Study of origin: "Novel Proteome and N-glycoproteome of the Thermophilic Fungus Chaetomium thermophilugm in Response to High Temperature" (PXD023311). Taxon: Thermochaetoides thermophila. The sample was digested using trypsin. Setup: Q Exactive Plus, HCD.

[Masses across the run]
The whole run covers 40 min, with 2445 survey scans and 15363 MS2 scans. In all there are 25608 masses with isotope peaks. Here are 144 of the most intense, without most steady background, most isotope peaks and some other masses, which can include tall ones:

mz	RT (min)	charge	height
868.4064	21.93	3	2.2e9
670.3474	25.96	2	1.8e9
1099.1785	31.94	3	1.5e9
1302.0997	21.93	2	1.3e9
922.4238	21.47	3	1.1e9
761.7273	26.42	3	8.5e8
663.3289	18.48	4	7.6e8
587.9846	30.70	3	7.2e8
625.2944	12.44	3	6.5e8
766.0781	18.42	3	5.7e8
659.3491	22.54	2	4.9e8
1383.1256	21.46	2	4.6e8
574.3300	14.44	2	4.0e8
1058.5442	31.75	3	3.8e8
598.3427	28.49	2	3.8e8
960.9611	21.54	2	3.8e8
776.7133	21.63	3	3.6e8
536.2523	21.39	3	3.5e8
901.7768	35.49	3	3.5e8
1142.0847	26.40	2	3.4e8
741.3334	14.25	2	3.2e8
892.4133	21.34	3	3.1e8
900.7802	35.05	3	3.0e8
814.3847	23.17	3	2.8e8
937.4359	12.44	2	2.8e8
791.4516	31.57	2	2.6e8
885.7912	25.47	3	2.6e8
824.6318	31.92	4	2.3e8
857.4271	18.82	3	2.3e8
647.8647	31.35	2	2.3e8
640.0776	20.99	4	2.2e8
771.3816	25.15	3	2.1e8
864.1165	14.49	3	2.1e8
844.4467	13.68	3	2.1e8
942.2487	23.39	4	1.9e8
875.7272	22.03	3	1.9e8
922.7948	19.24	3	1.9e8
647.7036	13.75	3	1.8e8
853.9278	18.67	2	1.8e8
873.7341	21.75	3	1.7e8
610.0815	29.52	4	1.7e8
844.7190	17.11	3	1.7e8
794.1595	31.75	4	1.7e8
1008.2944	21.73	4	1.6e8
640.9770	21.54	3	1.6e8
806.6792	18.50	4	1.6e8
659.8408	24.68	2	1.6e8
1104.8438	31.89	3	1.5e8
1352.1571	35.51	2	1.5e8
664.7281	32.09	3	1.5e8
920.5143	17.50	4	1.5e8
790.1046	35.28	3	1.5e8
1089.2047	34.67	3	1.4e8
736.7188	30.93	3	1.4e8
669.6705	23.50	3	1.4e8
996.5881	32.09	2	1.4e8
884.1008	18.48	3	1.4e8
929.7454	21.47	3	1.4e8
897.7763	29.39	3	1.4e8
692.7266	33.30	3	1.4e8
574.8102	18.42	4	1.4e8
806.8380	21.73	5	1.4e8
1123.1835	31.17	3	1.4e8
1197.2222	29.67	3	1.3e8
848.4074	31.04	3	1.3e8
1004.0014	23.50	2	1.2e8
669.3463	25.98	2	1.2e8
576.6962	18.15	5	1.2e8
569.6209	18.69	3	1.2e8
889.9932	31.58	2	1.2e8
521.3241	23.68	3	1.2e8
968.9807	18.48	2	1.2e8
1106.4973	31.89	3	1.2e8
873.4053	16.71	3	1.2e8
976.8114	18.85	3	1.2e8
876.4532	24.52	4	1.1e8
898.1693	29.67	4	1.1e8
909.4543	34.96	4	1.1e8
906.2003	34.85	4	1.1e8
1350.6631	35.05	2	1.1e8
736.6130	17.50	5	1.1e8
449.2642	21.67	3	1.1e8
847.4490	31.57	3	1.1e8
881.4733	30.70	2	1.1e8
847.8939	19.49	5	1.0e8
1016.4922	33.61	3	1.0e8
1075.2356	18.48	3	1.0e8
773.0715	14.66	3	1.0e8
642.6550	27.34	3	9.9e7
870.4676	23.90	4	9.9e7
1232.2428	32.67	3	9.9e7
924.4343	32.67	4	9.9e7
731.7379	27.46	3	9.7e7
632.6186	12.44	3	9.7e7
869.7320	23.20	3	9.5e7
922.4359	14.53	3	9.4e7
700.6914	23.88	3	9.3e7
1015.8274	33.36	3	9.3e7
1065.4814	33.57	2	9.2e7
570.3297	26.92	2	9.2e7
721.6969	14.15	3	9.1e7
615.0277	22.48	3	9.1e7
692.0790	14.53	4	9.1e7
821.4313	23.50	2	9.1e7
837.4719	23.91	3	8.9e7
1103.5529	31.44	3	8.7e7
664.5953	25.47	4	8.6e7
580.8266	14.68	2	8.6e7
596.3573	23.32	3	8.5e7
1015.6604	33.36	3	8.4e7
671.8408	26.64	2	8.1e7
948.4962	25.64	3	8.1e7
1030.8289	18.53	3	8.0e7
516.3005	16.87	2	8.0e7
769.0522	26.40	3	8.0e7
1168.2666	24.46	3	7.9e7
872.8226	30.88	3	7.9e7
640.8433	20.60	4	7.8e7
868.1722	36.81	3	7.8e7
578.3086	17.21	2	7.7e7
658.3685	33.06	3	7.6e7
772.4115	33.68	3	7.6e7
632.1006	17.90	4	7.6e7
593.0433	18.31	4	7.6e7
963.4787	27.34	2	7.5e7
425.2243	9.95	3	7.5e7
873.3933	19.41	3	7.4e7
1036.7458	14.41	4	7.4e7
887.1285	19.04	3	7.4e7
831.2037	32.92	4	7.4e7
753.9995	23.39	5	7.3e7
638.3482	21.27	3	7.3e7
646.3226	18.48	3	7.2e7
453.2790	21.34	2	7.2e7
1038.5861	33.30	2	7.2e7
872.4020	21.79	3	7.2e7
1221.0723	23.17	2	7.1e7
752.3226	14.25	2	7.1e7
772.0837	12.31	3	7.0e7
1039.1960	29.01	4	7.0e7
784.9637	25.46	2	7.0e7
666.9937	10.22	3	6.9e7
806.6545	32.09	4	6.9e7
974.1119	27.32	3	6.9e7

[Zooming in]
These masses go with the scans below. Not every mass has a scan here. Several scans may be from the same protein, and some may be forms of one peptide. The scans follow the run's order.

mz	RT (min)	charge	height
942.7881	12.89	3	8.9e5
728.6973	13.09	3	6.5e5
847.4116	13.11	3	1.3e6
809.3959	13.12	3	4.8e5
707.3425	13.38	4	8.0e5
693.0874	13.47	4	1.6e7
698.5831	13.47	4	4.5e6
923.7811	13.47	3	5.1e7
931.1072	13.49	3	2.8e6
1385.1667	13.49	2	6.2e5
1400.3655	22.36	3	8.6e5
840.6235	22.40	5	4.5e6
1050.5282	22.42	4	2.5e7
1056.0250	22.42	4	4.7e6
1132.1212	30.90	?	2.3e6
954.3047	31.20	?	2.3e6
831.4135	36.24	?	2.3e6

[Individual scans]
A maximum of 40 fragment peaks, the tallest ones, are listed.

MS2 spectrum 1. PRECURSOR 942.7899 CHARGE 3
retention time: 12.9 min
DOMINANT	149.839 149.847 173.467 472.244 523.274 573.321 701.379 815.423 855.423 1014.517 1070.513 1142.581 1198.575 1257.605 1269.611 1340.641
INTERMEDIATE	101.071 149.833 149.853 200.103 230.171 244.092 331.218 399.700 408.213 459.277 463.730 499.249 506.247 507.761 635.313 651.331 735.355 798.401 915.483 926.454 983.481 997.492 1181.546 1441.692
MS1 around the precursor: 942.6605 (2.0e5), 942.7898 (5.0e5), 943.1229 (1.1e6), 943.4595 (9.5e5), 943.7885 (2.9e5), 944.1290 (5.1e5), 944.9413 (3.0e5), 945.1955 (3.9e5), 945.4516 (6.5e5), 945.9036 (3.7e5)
Ions assigned: 523.274: y4 | 651.331: y5 +Q | 798.401: y6 +F | 399.700: y6^2 | 855.423: y7 +G | 983.481: y8 +Q | 1070.513: y9 +S | 1198.575: y10 +Q | 1269.611: y11 +A | 635.313: y11^2 | 1340.641: y12 +A | 1441.692: y13 +T | 331.218: b1 +[TMT6plex]-T | 459.277: b2 +Q | 573.321: b3 +N | 701.379: b4 +Q | 815.423: b5 +N | 1014.517: b7 +QA | 1142.581: b8 +Q | 1257.605: b9 +D | 408.213: y3-H2O | 506.247: y4-NH3 | 1181.546: y10-NH3 | 926.454: b6-NH3 | 997.492: b7-NH3 | 200.103: int QA | 244.092: int QD | 101.071: immonium Q | 230.171: whole tag
Potential peptides:
#1 [TMT6plex]-TQNQNQAQDQTAAQSQGFQPGH[Carbamidomethyl]R: fair, 70%

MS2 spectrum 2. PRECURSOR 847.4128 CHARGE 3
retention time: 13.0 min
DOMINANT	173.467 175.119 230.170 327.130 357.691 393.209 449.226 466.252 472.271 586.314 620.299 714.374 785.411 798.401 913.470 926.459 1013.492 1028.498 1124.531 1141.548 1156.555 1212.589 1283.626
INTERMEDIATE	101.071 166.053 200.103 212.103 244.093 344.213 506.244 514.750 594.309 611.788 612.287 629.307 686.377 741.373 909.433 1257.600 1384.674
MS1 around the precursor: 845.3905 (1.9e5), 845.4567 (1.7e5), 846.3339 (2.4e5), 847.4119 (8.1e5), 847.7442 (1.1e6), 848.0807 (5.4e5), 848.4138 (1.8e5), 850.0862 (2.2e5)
Ions assigned: 175.119: y1 +R | 466.252: y4 +PGH | 594.309: y5 +Q | 741.373: y6 +F | 798.401: y7 +G | 926.459: y8 +Q | 1013.492: y9 +S | 1141.548: y10 +Q | 1212.589: y11 +A | 1283.626: y12 +A | 1384.674: y13 +T | 344.213: b1 +[TMT6plex]-N | 472.271: b2 +Q | 586.314: b3 +N | 714.374: b4 +Q | 785.411: b5 +A | 913.470: b6 +Q | 1028.498: b7 +D | 1156.555: b8 +Q | 1257.600: b9 +T | 449.226: y4-NH3 | 909.433: y8-NH3 | 1124.531: y10-NH3 | 686.377: a4 | 200.103: int QA | 244.093: int QD | 101.071: immonium Q | 230.170: whole tag
Potential peptides:
#1 [TMT6plex]-NQNQAQDQTAAQSQGFQPGHR: firm, 99%

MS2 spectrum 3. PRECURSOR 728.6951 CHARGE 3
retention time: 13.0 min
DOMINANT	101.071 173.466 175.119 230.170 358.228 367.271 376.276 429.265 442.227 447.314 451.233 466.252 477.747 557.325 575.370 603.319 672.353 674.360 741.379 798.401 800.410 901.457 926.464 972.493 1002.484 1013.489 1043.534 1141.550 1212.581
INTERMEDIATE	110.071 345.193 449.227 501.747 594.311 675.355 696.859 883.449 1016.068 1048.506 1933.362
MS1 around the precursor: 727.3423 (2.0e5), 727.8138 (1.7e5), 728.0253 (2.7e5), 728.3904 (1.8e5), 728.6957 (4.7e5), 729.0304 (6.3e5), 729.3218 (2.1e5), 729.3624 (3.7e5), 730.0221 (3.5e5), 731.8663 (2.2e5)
Relative to scan 2, the neutral mass is about 356.15 Da lighter. The two peak together, so the shorter may have broken off the longer in the ion source. The peaks in common include that scan's y4, y5, y6, y7, y8, y9, y10 and y11. Shifted by that mass: that scan's b4 to 358.228 (b1 here), b5 to 429.265 (b2 here), b6 to 557.325 (b3 here), b7 to 672.353 (b4 here), b8 to 800.410 (b5 here).
Ions assigned: 175.119: y1 +R | 466.252: y4 +PGH | 594.311: y5 +Q | 741.379: y6 +F | 798.401: y7 +G | 926.464: y8 +Q | 1013.489: y9 +S | 1141.550: y10 +Q | 1212.581: y11 +A | 358.228: b1 +[TMT6plex]-Q | 429.265: b2 +A | 557.325: b3 +Q | 672.353: b4 +D | 800.410: b5 +Q | 901.457: b6 +T | 972.493: b7 +A | 1043.534: b8 +A | 449.227: y4-NH3 | 883.449: b6-H2O | 101.071: immonium Q | 110.071: immonium H | 230.170: whole tag
Potential peptides:
#1 [TMT6plex]-QAQDQTAAQSQGFQPGHR: firm, 99%

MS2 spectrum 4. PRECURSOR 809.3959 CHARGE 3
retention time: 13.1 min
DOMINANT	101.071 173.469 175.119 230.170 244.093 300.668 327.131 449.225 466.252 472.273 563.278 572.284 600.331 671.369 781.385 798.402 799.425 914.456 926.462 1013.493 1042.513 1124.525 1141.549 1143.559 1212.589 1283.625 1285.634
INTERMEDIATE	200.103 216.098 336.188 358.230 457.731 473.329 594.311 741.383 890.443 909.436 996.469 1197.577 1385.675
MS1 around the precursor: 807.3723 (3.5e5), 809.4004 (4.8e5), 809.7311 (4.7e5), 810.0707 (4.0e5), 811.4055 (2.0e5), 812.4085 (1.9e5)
Against scan 2, the neutral mass is about 114.05 Da lighter. Shared peaks include scan 2's y5, y6, y7, y8, y9, y10, y11 and y12. Shifted by that mass: that scan's b2 to 358.230 (b1 here), b3 to 472.273 (b2 here), b4 to 600.331 (b3 here), b5 to 671.369 (b4 here), b6 to 799.425 (b5 here).
Ions assigned: 175.119: y1 +R | 466.252: y4 +PGH | 594.311: y5 +Q | 741.383: y6 +F | 798.402: y7 +G | 926.462: y8 +Q | 1013.493: y9 +S | 1141.549: y10 +Q | 1212.589: y11 +A | 1283.625: y12 +A | 358.230: b1 +[TMT6plex]-Q | 472.273: b2 +N | 600.331: b3 +Q | 671.369: b4 +A | 799.425: b5 +Q | 914.456: b6 +D | 1042.513: b7 +Q | 1143.559: b8 +T | 1285.634: b10 +AA | 449.225: y4-NH3 | 909.436: y8-NH3 | 996.469: y9-NH3 | 1124.525: y10-NH3 | 1197.577: b9-NH3 | 200.103: int QA | 216.098: int QS | 244.093: int QD | 101.071: immonium Q | 230.170: whole tag
Potential peptides:
#1 [TMT6plex]-QNQAQDQTAAQSQGFQPGHR: firm, 99%

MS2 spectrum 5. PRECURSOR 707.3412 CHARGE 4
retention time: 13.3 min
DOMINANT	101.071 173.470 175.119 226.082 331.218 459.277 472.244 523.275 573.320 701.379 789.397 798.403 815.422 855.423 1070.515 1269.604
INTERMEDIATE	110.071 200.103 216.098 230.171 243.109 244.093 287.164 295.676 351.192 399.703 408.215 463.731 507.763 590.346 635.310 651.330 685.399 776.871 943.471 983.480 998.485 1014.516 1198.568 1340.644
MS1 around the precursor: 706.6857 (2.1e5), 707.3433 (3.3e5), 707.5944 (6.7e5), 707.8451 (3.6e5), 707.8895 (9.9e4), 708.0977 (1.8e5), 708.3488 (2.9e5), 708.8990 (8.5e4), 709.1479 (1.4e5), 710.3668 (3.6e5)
Ions assigned: 175.119: y1 +R | 523.275: y4 +PGH[Carbamidomethyl] | 651.330: y5 +Q | 798.403: y6 +F | 399.703: y6^2 | 855.423: y7 +G | 983.480: y8 +Q | 1070.515: y9 +S | 1198.568: y10 +Q | 1269.604: y11 +A | 635.310: y11^2 | 1340.644: y12 +A | 331.218: b1 +[TMT6plex]-T | 459.277: b2 +Q | 573.320: b3 +N | 701.379: b4 +Q | 815.422: b5 +N | 943.471: b6 +Q | 1014.516: b7 +A | 776.871: y14-NH3^2 | 200.103: int QA | 216.098: int QS | 243.109: int QN | 244.093: int QD | 101.071: immonium Q | 110.071: immonium H | 230.171: whole tag
Potential peptides:
#1 [TMT6plex]-TQNQNQAQDQTAAQSQGFQPGH[Carbamidomethyl]R: fair, 70%

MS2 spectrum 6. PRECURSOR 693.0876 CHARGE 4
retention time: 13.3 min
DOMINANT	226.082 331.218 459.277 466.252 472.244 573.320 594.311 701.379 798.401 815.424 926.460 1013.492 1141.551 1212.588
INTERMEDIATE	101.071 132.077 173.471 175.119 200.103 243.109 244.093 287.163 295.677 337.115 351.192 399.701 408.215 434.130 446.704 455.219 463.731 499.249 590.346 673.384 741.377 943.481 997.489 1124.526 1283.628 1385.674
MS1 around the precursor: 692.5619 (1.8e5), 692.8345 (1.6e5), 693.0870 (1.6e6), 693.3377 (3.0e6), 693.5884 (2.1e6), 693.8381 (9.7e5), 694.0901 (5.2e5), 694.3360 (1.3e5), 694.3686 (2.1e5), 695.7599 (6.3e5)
Relative to scan 2, this peptide measures about 229.10 Da heavier. Recurring here: that scan's y5, y6, y7, y8, y9, y10, y11 and y12. Moved by the same mass: scan 2's b1 to 573.320 (b3 here), b2 to 701.379 (b4 here), b3 to 815.424 (b5 here), b4 to 943.481 (b6 here), b8 to 1385.674 (b10 here).
Ions assigned: 175.119: y1 +R | 466.252: y4 +PGH | 594.311: y5 +Q | 741.377: y6 +F | 798.401: y7 +G | 399.701: y7^2 | 926.460: y8 +Q | 463.731: y8^2 | 1013.492: y9 +S | 1141.551: y10 +Q | 1212.588: y11 +A | 1283.628: y12 +A | 331.218: b1 +[TMT6plex]-T | 459.277: b2 +Q | 573.320: b3 +N | 701.379: b4 +Q | 815.424: b5 +N | 943.481: b6 +Q | 1385.674: b10 | 455.219: y8-NH3^2 | 1124.526: y10-NH3 | 997.489: b7-NH3 | 673.384: a4 | 200.103: int QA | 243.109: int QN | 244.093: int QD | 101.071: immonium Q
Potential peptides:
#1 [TMT6plex]-TQNQNQAQDQTAAQSQGFQPGHR: firm, 99%

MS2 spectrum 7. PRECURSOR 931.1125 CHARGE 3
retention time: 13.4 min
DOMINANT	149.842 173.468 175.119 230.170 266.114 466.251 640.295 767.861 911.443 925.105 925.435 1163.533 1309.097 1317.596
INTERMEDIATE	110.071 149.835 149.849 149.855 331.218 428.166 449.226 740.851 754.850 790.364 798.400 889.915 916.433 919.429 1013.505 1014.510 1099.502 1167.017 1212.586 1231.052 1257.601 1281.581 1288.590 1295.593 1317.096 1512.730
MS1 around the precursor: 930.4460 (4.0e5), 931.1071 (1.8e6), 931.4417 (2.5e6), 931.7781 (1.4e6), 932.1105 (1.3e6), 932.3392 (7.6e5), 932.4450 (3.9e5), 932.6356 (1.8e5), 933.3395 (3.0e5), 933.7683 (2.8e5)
Ions assigned: 175.119: y1 +R | 466.251: y4 +PGH | 798.400: y7 +GFQ | 1212.586: y11 | 1512.730: y14 +QTA | 1167.017: y21^2 | 1231.052: y22^2 +Q | 331.218: b1 +[TMT6plex]-T | 1014.510: b7 | 1309.097: b22^2 | 449.226: y4-NH3 | 925.105: parent-H2O^3 | 925.435: parent-NH3^3 | 110.071: immonium H | 230.170: whole tag
Potential peptides:
#1 [TMT6plex]-TQNQNQAQDQTAAQSQGFQPGHR with a sodium ion in place of a proton (+21.982 Da) (unlocalised): tentative, 40%

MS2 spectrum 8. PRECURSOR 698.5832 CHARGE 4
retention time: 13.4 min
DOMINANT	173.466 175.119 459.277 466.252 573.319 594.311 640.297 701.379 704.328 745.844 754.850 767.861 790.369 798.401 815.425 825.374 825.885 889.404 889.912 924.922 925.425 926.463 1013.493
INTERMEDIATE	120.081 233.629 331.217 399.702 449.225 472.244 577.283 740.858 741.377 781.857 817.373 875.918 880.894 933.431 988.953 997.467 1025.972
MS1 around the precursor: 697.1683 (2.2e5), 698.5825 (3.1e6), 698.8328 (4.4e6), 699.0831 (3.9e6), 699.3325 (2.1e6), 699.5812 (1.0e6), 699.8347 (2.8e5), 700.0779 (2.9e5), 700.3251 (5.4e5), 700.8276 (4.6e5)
Relative to scan 6, this peptide measures about 21.98 Da heavier. Shared peaks include that scan's y1, y4, y5, y6, y7, y7^2, y8 and y9.
Ions assigned: 175.119: y1 +R | 466.252: y4 +PGH | 233.629: y4^2 | 594.311: y5 +Q | 741.377: y6 +F | 798.401: y7 +G | 399.702: y7^2 | 926.463: y8 +Q | 1013.493: y9 +S | 825.374: y15^2 | 889.404: y16^2 +Q | 924.922: y17^2 +A | 988.953: y18^2 +Q | 331.217: b1 +[TMT6plex]-T | 459.277: b2 +Q | 573.319: b3 +N | 701.379: b4 +Q | 815.425: b5 +N | 449.225: y4-NH3 | 577.283: y5-NH3 | 880.894: y16-NH3^2 | 120.081: immonium F | 889.912: y16^2+i | 925.425: y17^2+i
Potential peptides:
#1 [TMT6plex]-TQNQNQAQDQTAAQSQGFQPGHR and a sodium ion in place of a proton (+21.982 Da), position not fixed by the fragments: good, 90%

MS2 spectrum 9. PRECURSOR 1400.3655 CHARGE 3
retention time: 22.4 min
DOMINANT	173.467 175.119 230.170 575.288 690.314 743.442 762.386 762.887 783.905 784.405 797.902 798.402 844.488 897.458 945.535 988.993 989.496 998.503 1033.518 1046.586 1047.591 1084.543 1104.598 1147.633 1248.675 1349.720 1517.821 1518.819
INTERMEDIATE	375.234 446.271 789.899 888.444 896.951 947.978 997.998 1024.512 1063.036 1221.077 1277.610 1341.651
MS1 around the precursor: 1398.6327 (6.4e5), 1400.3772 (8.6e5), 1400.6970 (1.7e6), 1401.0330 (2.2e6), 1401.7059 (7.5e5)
Ions assigned: 175.119: y1 +R | 375.234: y3 +SL | 446.271: y4 +A | 743.442: y7 +PSL | 844.488: y8 +T | 945.535: y9 +T | 1046.586: y10 +T | 1147.633: y11 +T | 1248.675: y12 +T | 1517.821: y15 +PAT | 575.288: b3 +[TMT6plex]-TED | 690.314: b4 +D | 1104.598: b6 +GK[TMT6plex] | 762.386: b11^2 | 797.902: b12^2 +A | 896.951: b14^2 +PT | 997.998: b16^2 +TT | 1033.518: b17^2 +A | 1277.610: b22^2 | 1341.651: b23^2 +Q | 888.444: b14-NH3^2 | 988.993: b16-H2O^2 | 989.496: b16-NH3^2 | 1024.512: b17-H2O^2 | 230.170: whole tag | 762.887: b11^2+i | 798.402: b12^2+i | 897.458: b14^2+i | 998.503: b16^2+i | 1047.591: y10+i | 1518.819: y15+i
Potential peptides:
#1 [TMT6plex]-TEDDGK[TMT6plex]GSTSSAPTTTATGSENQPATTTTTTPSLASLR: firm, 99%

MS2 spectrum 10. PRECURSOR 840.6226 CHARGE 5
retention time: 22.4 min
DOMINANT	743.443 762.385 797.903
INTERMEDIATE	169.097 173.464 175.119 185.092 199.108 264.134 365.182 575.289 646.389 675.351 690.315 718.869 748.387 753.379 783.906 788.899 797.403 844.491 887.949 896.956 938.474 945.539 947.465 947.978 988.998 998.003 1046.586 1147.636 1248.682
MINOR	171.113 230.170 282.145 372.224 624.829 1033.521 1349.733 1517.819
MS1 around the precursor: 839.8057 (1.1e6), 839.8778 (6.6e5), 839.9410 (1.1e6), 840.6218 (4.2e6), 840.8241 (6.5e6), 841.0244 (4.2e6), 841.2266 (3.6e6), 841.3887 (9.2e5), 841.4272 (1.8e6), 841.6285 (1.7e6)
Same neutral mass as scan 9, at another charge and at about the same time. Shared peaks include scan 9's y1, y7, y8, y9, y10, y11, y12 and y15.
Ions assigned: 175.119: y1 +R | 646.389: y6 | 743.443: y7 +P | 372.224: y7^2 | 844.491: y8 +T | 945.539: y9 +T | 1046.586: y10 +T | 1147.636: y11 +T | 1248.682: y12 +T | 1349.733: y13 +T | 1517.819: y15 +PA | 575.289: b3 +[TMT6plex]-TED | 690.315: b4 +D | 624.829: b8^2 | 675.351: b9^2 +T | 718.869: b10^2 +S | 762.385: b11^2 +S | 797.903: b12^2 +A | 896.956: b14^2 +PT | 998.003: b16^2 +TT | 1033.521: b17^2 +A | 753.379: b11-H2O^2 | 788.899: b12-H2O^2 | 887.949: b14-H2O^2 | 938.474: b15-H2O^2 | 988.998: b16-H2O^2 | 169.097: int AP | 171.113: int PT-CO | 185.092: int PS | 199.108: int PT | 230.170: whole tag
Potential peptides:
#1 [TMT6plex]-TEDDGK[TMT6plex]GSTSSAPTTTATGSENQPATTTTTTPSLASLR: firm, 99%

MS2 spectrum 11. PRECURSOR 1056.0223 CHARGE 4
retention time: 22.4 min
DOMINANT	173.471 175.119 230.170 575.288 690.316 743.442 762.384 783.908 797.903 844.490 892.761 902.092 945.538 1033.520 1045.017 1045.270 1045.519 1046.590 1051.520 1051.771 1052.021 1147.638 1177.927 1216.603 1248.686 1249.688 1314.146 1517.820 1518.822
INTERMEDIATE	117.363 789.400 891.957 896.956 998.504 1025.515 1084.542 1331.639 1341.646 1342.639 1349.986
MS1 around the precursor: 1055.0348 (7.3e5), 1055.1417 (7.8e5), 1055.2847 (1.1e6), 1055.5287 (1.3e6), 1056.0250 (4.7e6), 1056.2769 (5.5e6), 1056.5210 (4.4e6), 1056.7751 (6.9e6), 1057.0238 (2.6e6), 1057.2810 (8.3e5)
Ions assigned: 175.119: y1 +R | 743.442: y7 | 844.490: y8 +T | 945.538: y9 +T | 1046.590: y10 +T | 1147.638: y11 +T | 1248.686: y12 +T | 1517.820: y15 +PAT | 1314.146: y26^2 | 1177.927: y34^3 | 575.288: b3 +[TMT6plex]-TED | 690.316: b4 +D | 762.384: b11^2 | 797.903: b12^2 +A | 896.956: b14^2 +PT | 1033.520: b17^2 +TTA | 1051.520: parent-H2O^4 | 1051.771: parent-NH3^4 | 230.170: whole tag | 1052.021: parent-NH3^4+i | 1249.688: y12+i | 1518.822: y15+i
Potential peptides:
#1 [TMT6plex]-TEDDGK[TMT6plex]GSTSSAPTTTATGSENQPATTTTTTPSLASLR plus a sodium ion in place of a proton (+21.982 Da), site not determined: tentative, 40%

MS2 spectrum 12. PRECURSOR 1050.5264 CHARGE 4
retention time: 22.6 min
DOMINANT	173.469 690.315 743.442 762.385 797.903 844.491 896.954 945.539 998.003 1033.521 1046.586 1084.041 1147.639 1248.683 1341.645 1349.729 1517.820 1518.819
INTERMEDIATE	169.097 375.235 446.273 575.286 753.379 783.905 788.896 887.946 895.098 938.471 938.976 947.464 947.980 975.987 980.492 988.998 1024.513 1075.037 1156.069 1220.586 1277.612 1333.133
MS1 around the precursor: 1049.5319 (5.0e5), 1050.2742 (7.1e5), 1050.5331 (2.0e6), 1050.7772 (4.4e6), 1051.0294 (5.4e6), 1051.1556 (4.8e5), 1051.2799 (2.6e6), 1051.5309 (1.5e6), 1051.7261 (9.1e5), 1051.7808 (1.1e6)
The same neutral mass as scan 10, at another charge and at about the same time. Recurring here: that scan's y7, y8, y9, y10, y11, y12, y13 and y15.
Ions assigned: 375.235: y3 +SLR | 446.273: y4 +A | 743.442: y7 +PSL | 844.491: y8 +T | 945.539: y9 +T | 1046.586: y10 +T | 1147.639: y11 +T | 1248.683: y12 +T | 1349.729: y13 +T | 1517.820: y15 +PA | 575.286: b3 +[TMT6plex]-TED | 690.315: b4 +D | 762.385: b11^2 | 797.903: b12^2 +A | 896.954: b14^2 +PT | 998.003: b16^2 +TT | 1033.521: b17^2 +A | 1084.041: b18^2 +T | 1156.069: b20^2 +GS | 1220.586: b21^2 +E | 1277.612: b22^2 +N | 1341.645: b23^2 +Q | 753.379: b11-H2O^2 | 788.896: b12-H2O^2 | 887.946: b14-H2O^2 | 938.471: b15-H2O^2 | 988.998: b16-H2O^2 | 1024.513: b17-H2O^2 | 1075.037: b18-H2O^2 | 1333.133: b23-NH3^2 | 169.097: int AP | 938.976: b15-H2O^2+i | 1518.819: y15+i
Potential peptides:
#1 [TMT6plex]-TEDDGK[TMT6plex]GSTSSAPTTTATGSENQPATTTTTTPSLASLR: firm, 99%

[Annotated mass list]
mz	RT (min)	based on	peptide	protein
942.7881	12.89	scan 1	[TMT6plex]-TQNQNQAQDQTAAQSQGFQPGH[Carbamidomethyl]R (uncertain)	RNB domain-containing protein (G0S7F4), if the peptide is right
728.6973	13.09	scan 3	[TMT6plex]-QAQDQTAAQSQGFQPGHR	RNB domain-containing protein (G0S7F4)
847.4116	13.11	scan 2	[TMT6plex]-NQNQAQDQTAAQSQGFQPGHR	RNB domain-containing protein (G0S7F4)
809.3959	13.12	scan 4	[TMT6plex]-QNQAQDQTAAQSQGFQPGHR	RNB domain-containing protein (G0S7F4)
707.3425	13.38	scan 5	[TMT6plex]-TQNQNQAQDQTAAQSQGFQPGH[Carbamidomethyl]R (uncertain)	RNB domain-containing protein (G0S7F4), if the peptide is right
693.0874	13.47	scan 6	[TMT6plex]-TQNQNQAQDQTAAQSQGFQPGHR	RNB domain-containing protein (G0S7F4)
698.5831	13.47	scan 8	[TMT6plex]-TQNQNQAQDQTAAQSQGFQPGHR, carrying a sodium ion in place of a proton (+21.982 Da) at an undetermined site	RNB domain-containing protein (G0S7F4)
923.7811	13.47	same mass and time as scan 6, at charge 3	[TMT6plex]-TQNQNQAQDQTAAQSQGFQPGHR	RNB domain-containing protein (G0S7F4)
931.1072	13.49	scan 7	[TMT6plex]-TQNQNQAQDQTAAQSQGFQPGHR and a sodium ion in place of a proton (+21.982 Da), position not fixed by the fragments (only a guess)	RNB domain-containing protein (G0S7F4), if the peptide is right
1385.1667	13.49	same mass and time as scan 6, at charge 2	[TMT6plex]-TQNQNQAQDQTAAQSQGFQPGHR	RNB domain-containing protein (G0S7F4)
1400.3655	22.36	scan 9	[TMT6plex]-TEDDGK[TMT6plex]GSTSSAPTTTATGSENQPATTTTTTPSLASLR	RNB domain-containing protein (G0S7F4)
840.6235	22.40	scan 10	[TMT6plex]-TEDDGK[TMT6plex]GSTSSAPTTTATGSENQPATTTTTTPSLASLR	RNB domain-containing protein (G0S7F4)
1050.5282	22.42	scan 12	[TMT6plex]-TEDDGK[TMT6plex]GSTSSAPTTTATGSENQPATTTTTTPSLASLR	RNB domain-containing protein (G0S7F4)
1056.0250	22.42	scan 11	[TMT6plex]-TEDDGK[TMT6plex]GSTSSAPTTTATGSENQPATTTTTTPSLASLR + a sodium ion in place of a proton (+21.982 Da) (site open) (only a guess)	RNB domain-containing protein (G0S7F4), if the peptide is right
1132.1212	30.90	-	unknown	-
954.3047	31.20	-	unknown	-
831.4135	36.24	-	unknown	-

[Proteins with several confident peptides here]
- Scans 2, 3, 4, 6, 8, 9, 10 and 12: 5 peptides of RNB domain-containing protein (CTHT_0027950, G0S7F4, Chaetomium thermophilum). These scans cover residues 213-250 and 293-315 of its 1348 residues. Scans 1, 5, 7 and 11 may belong here too.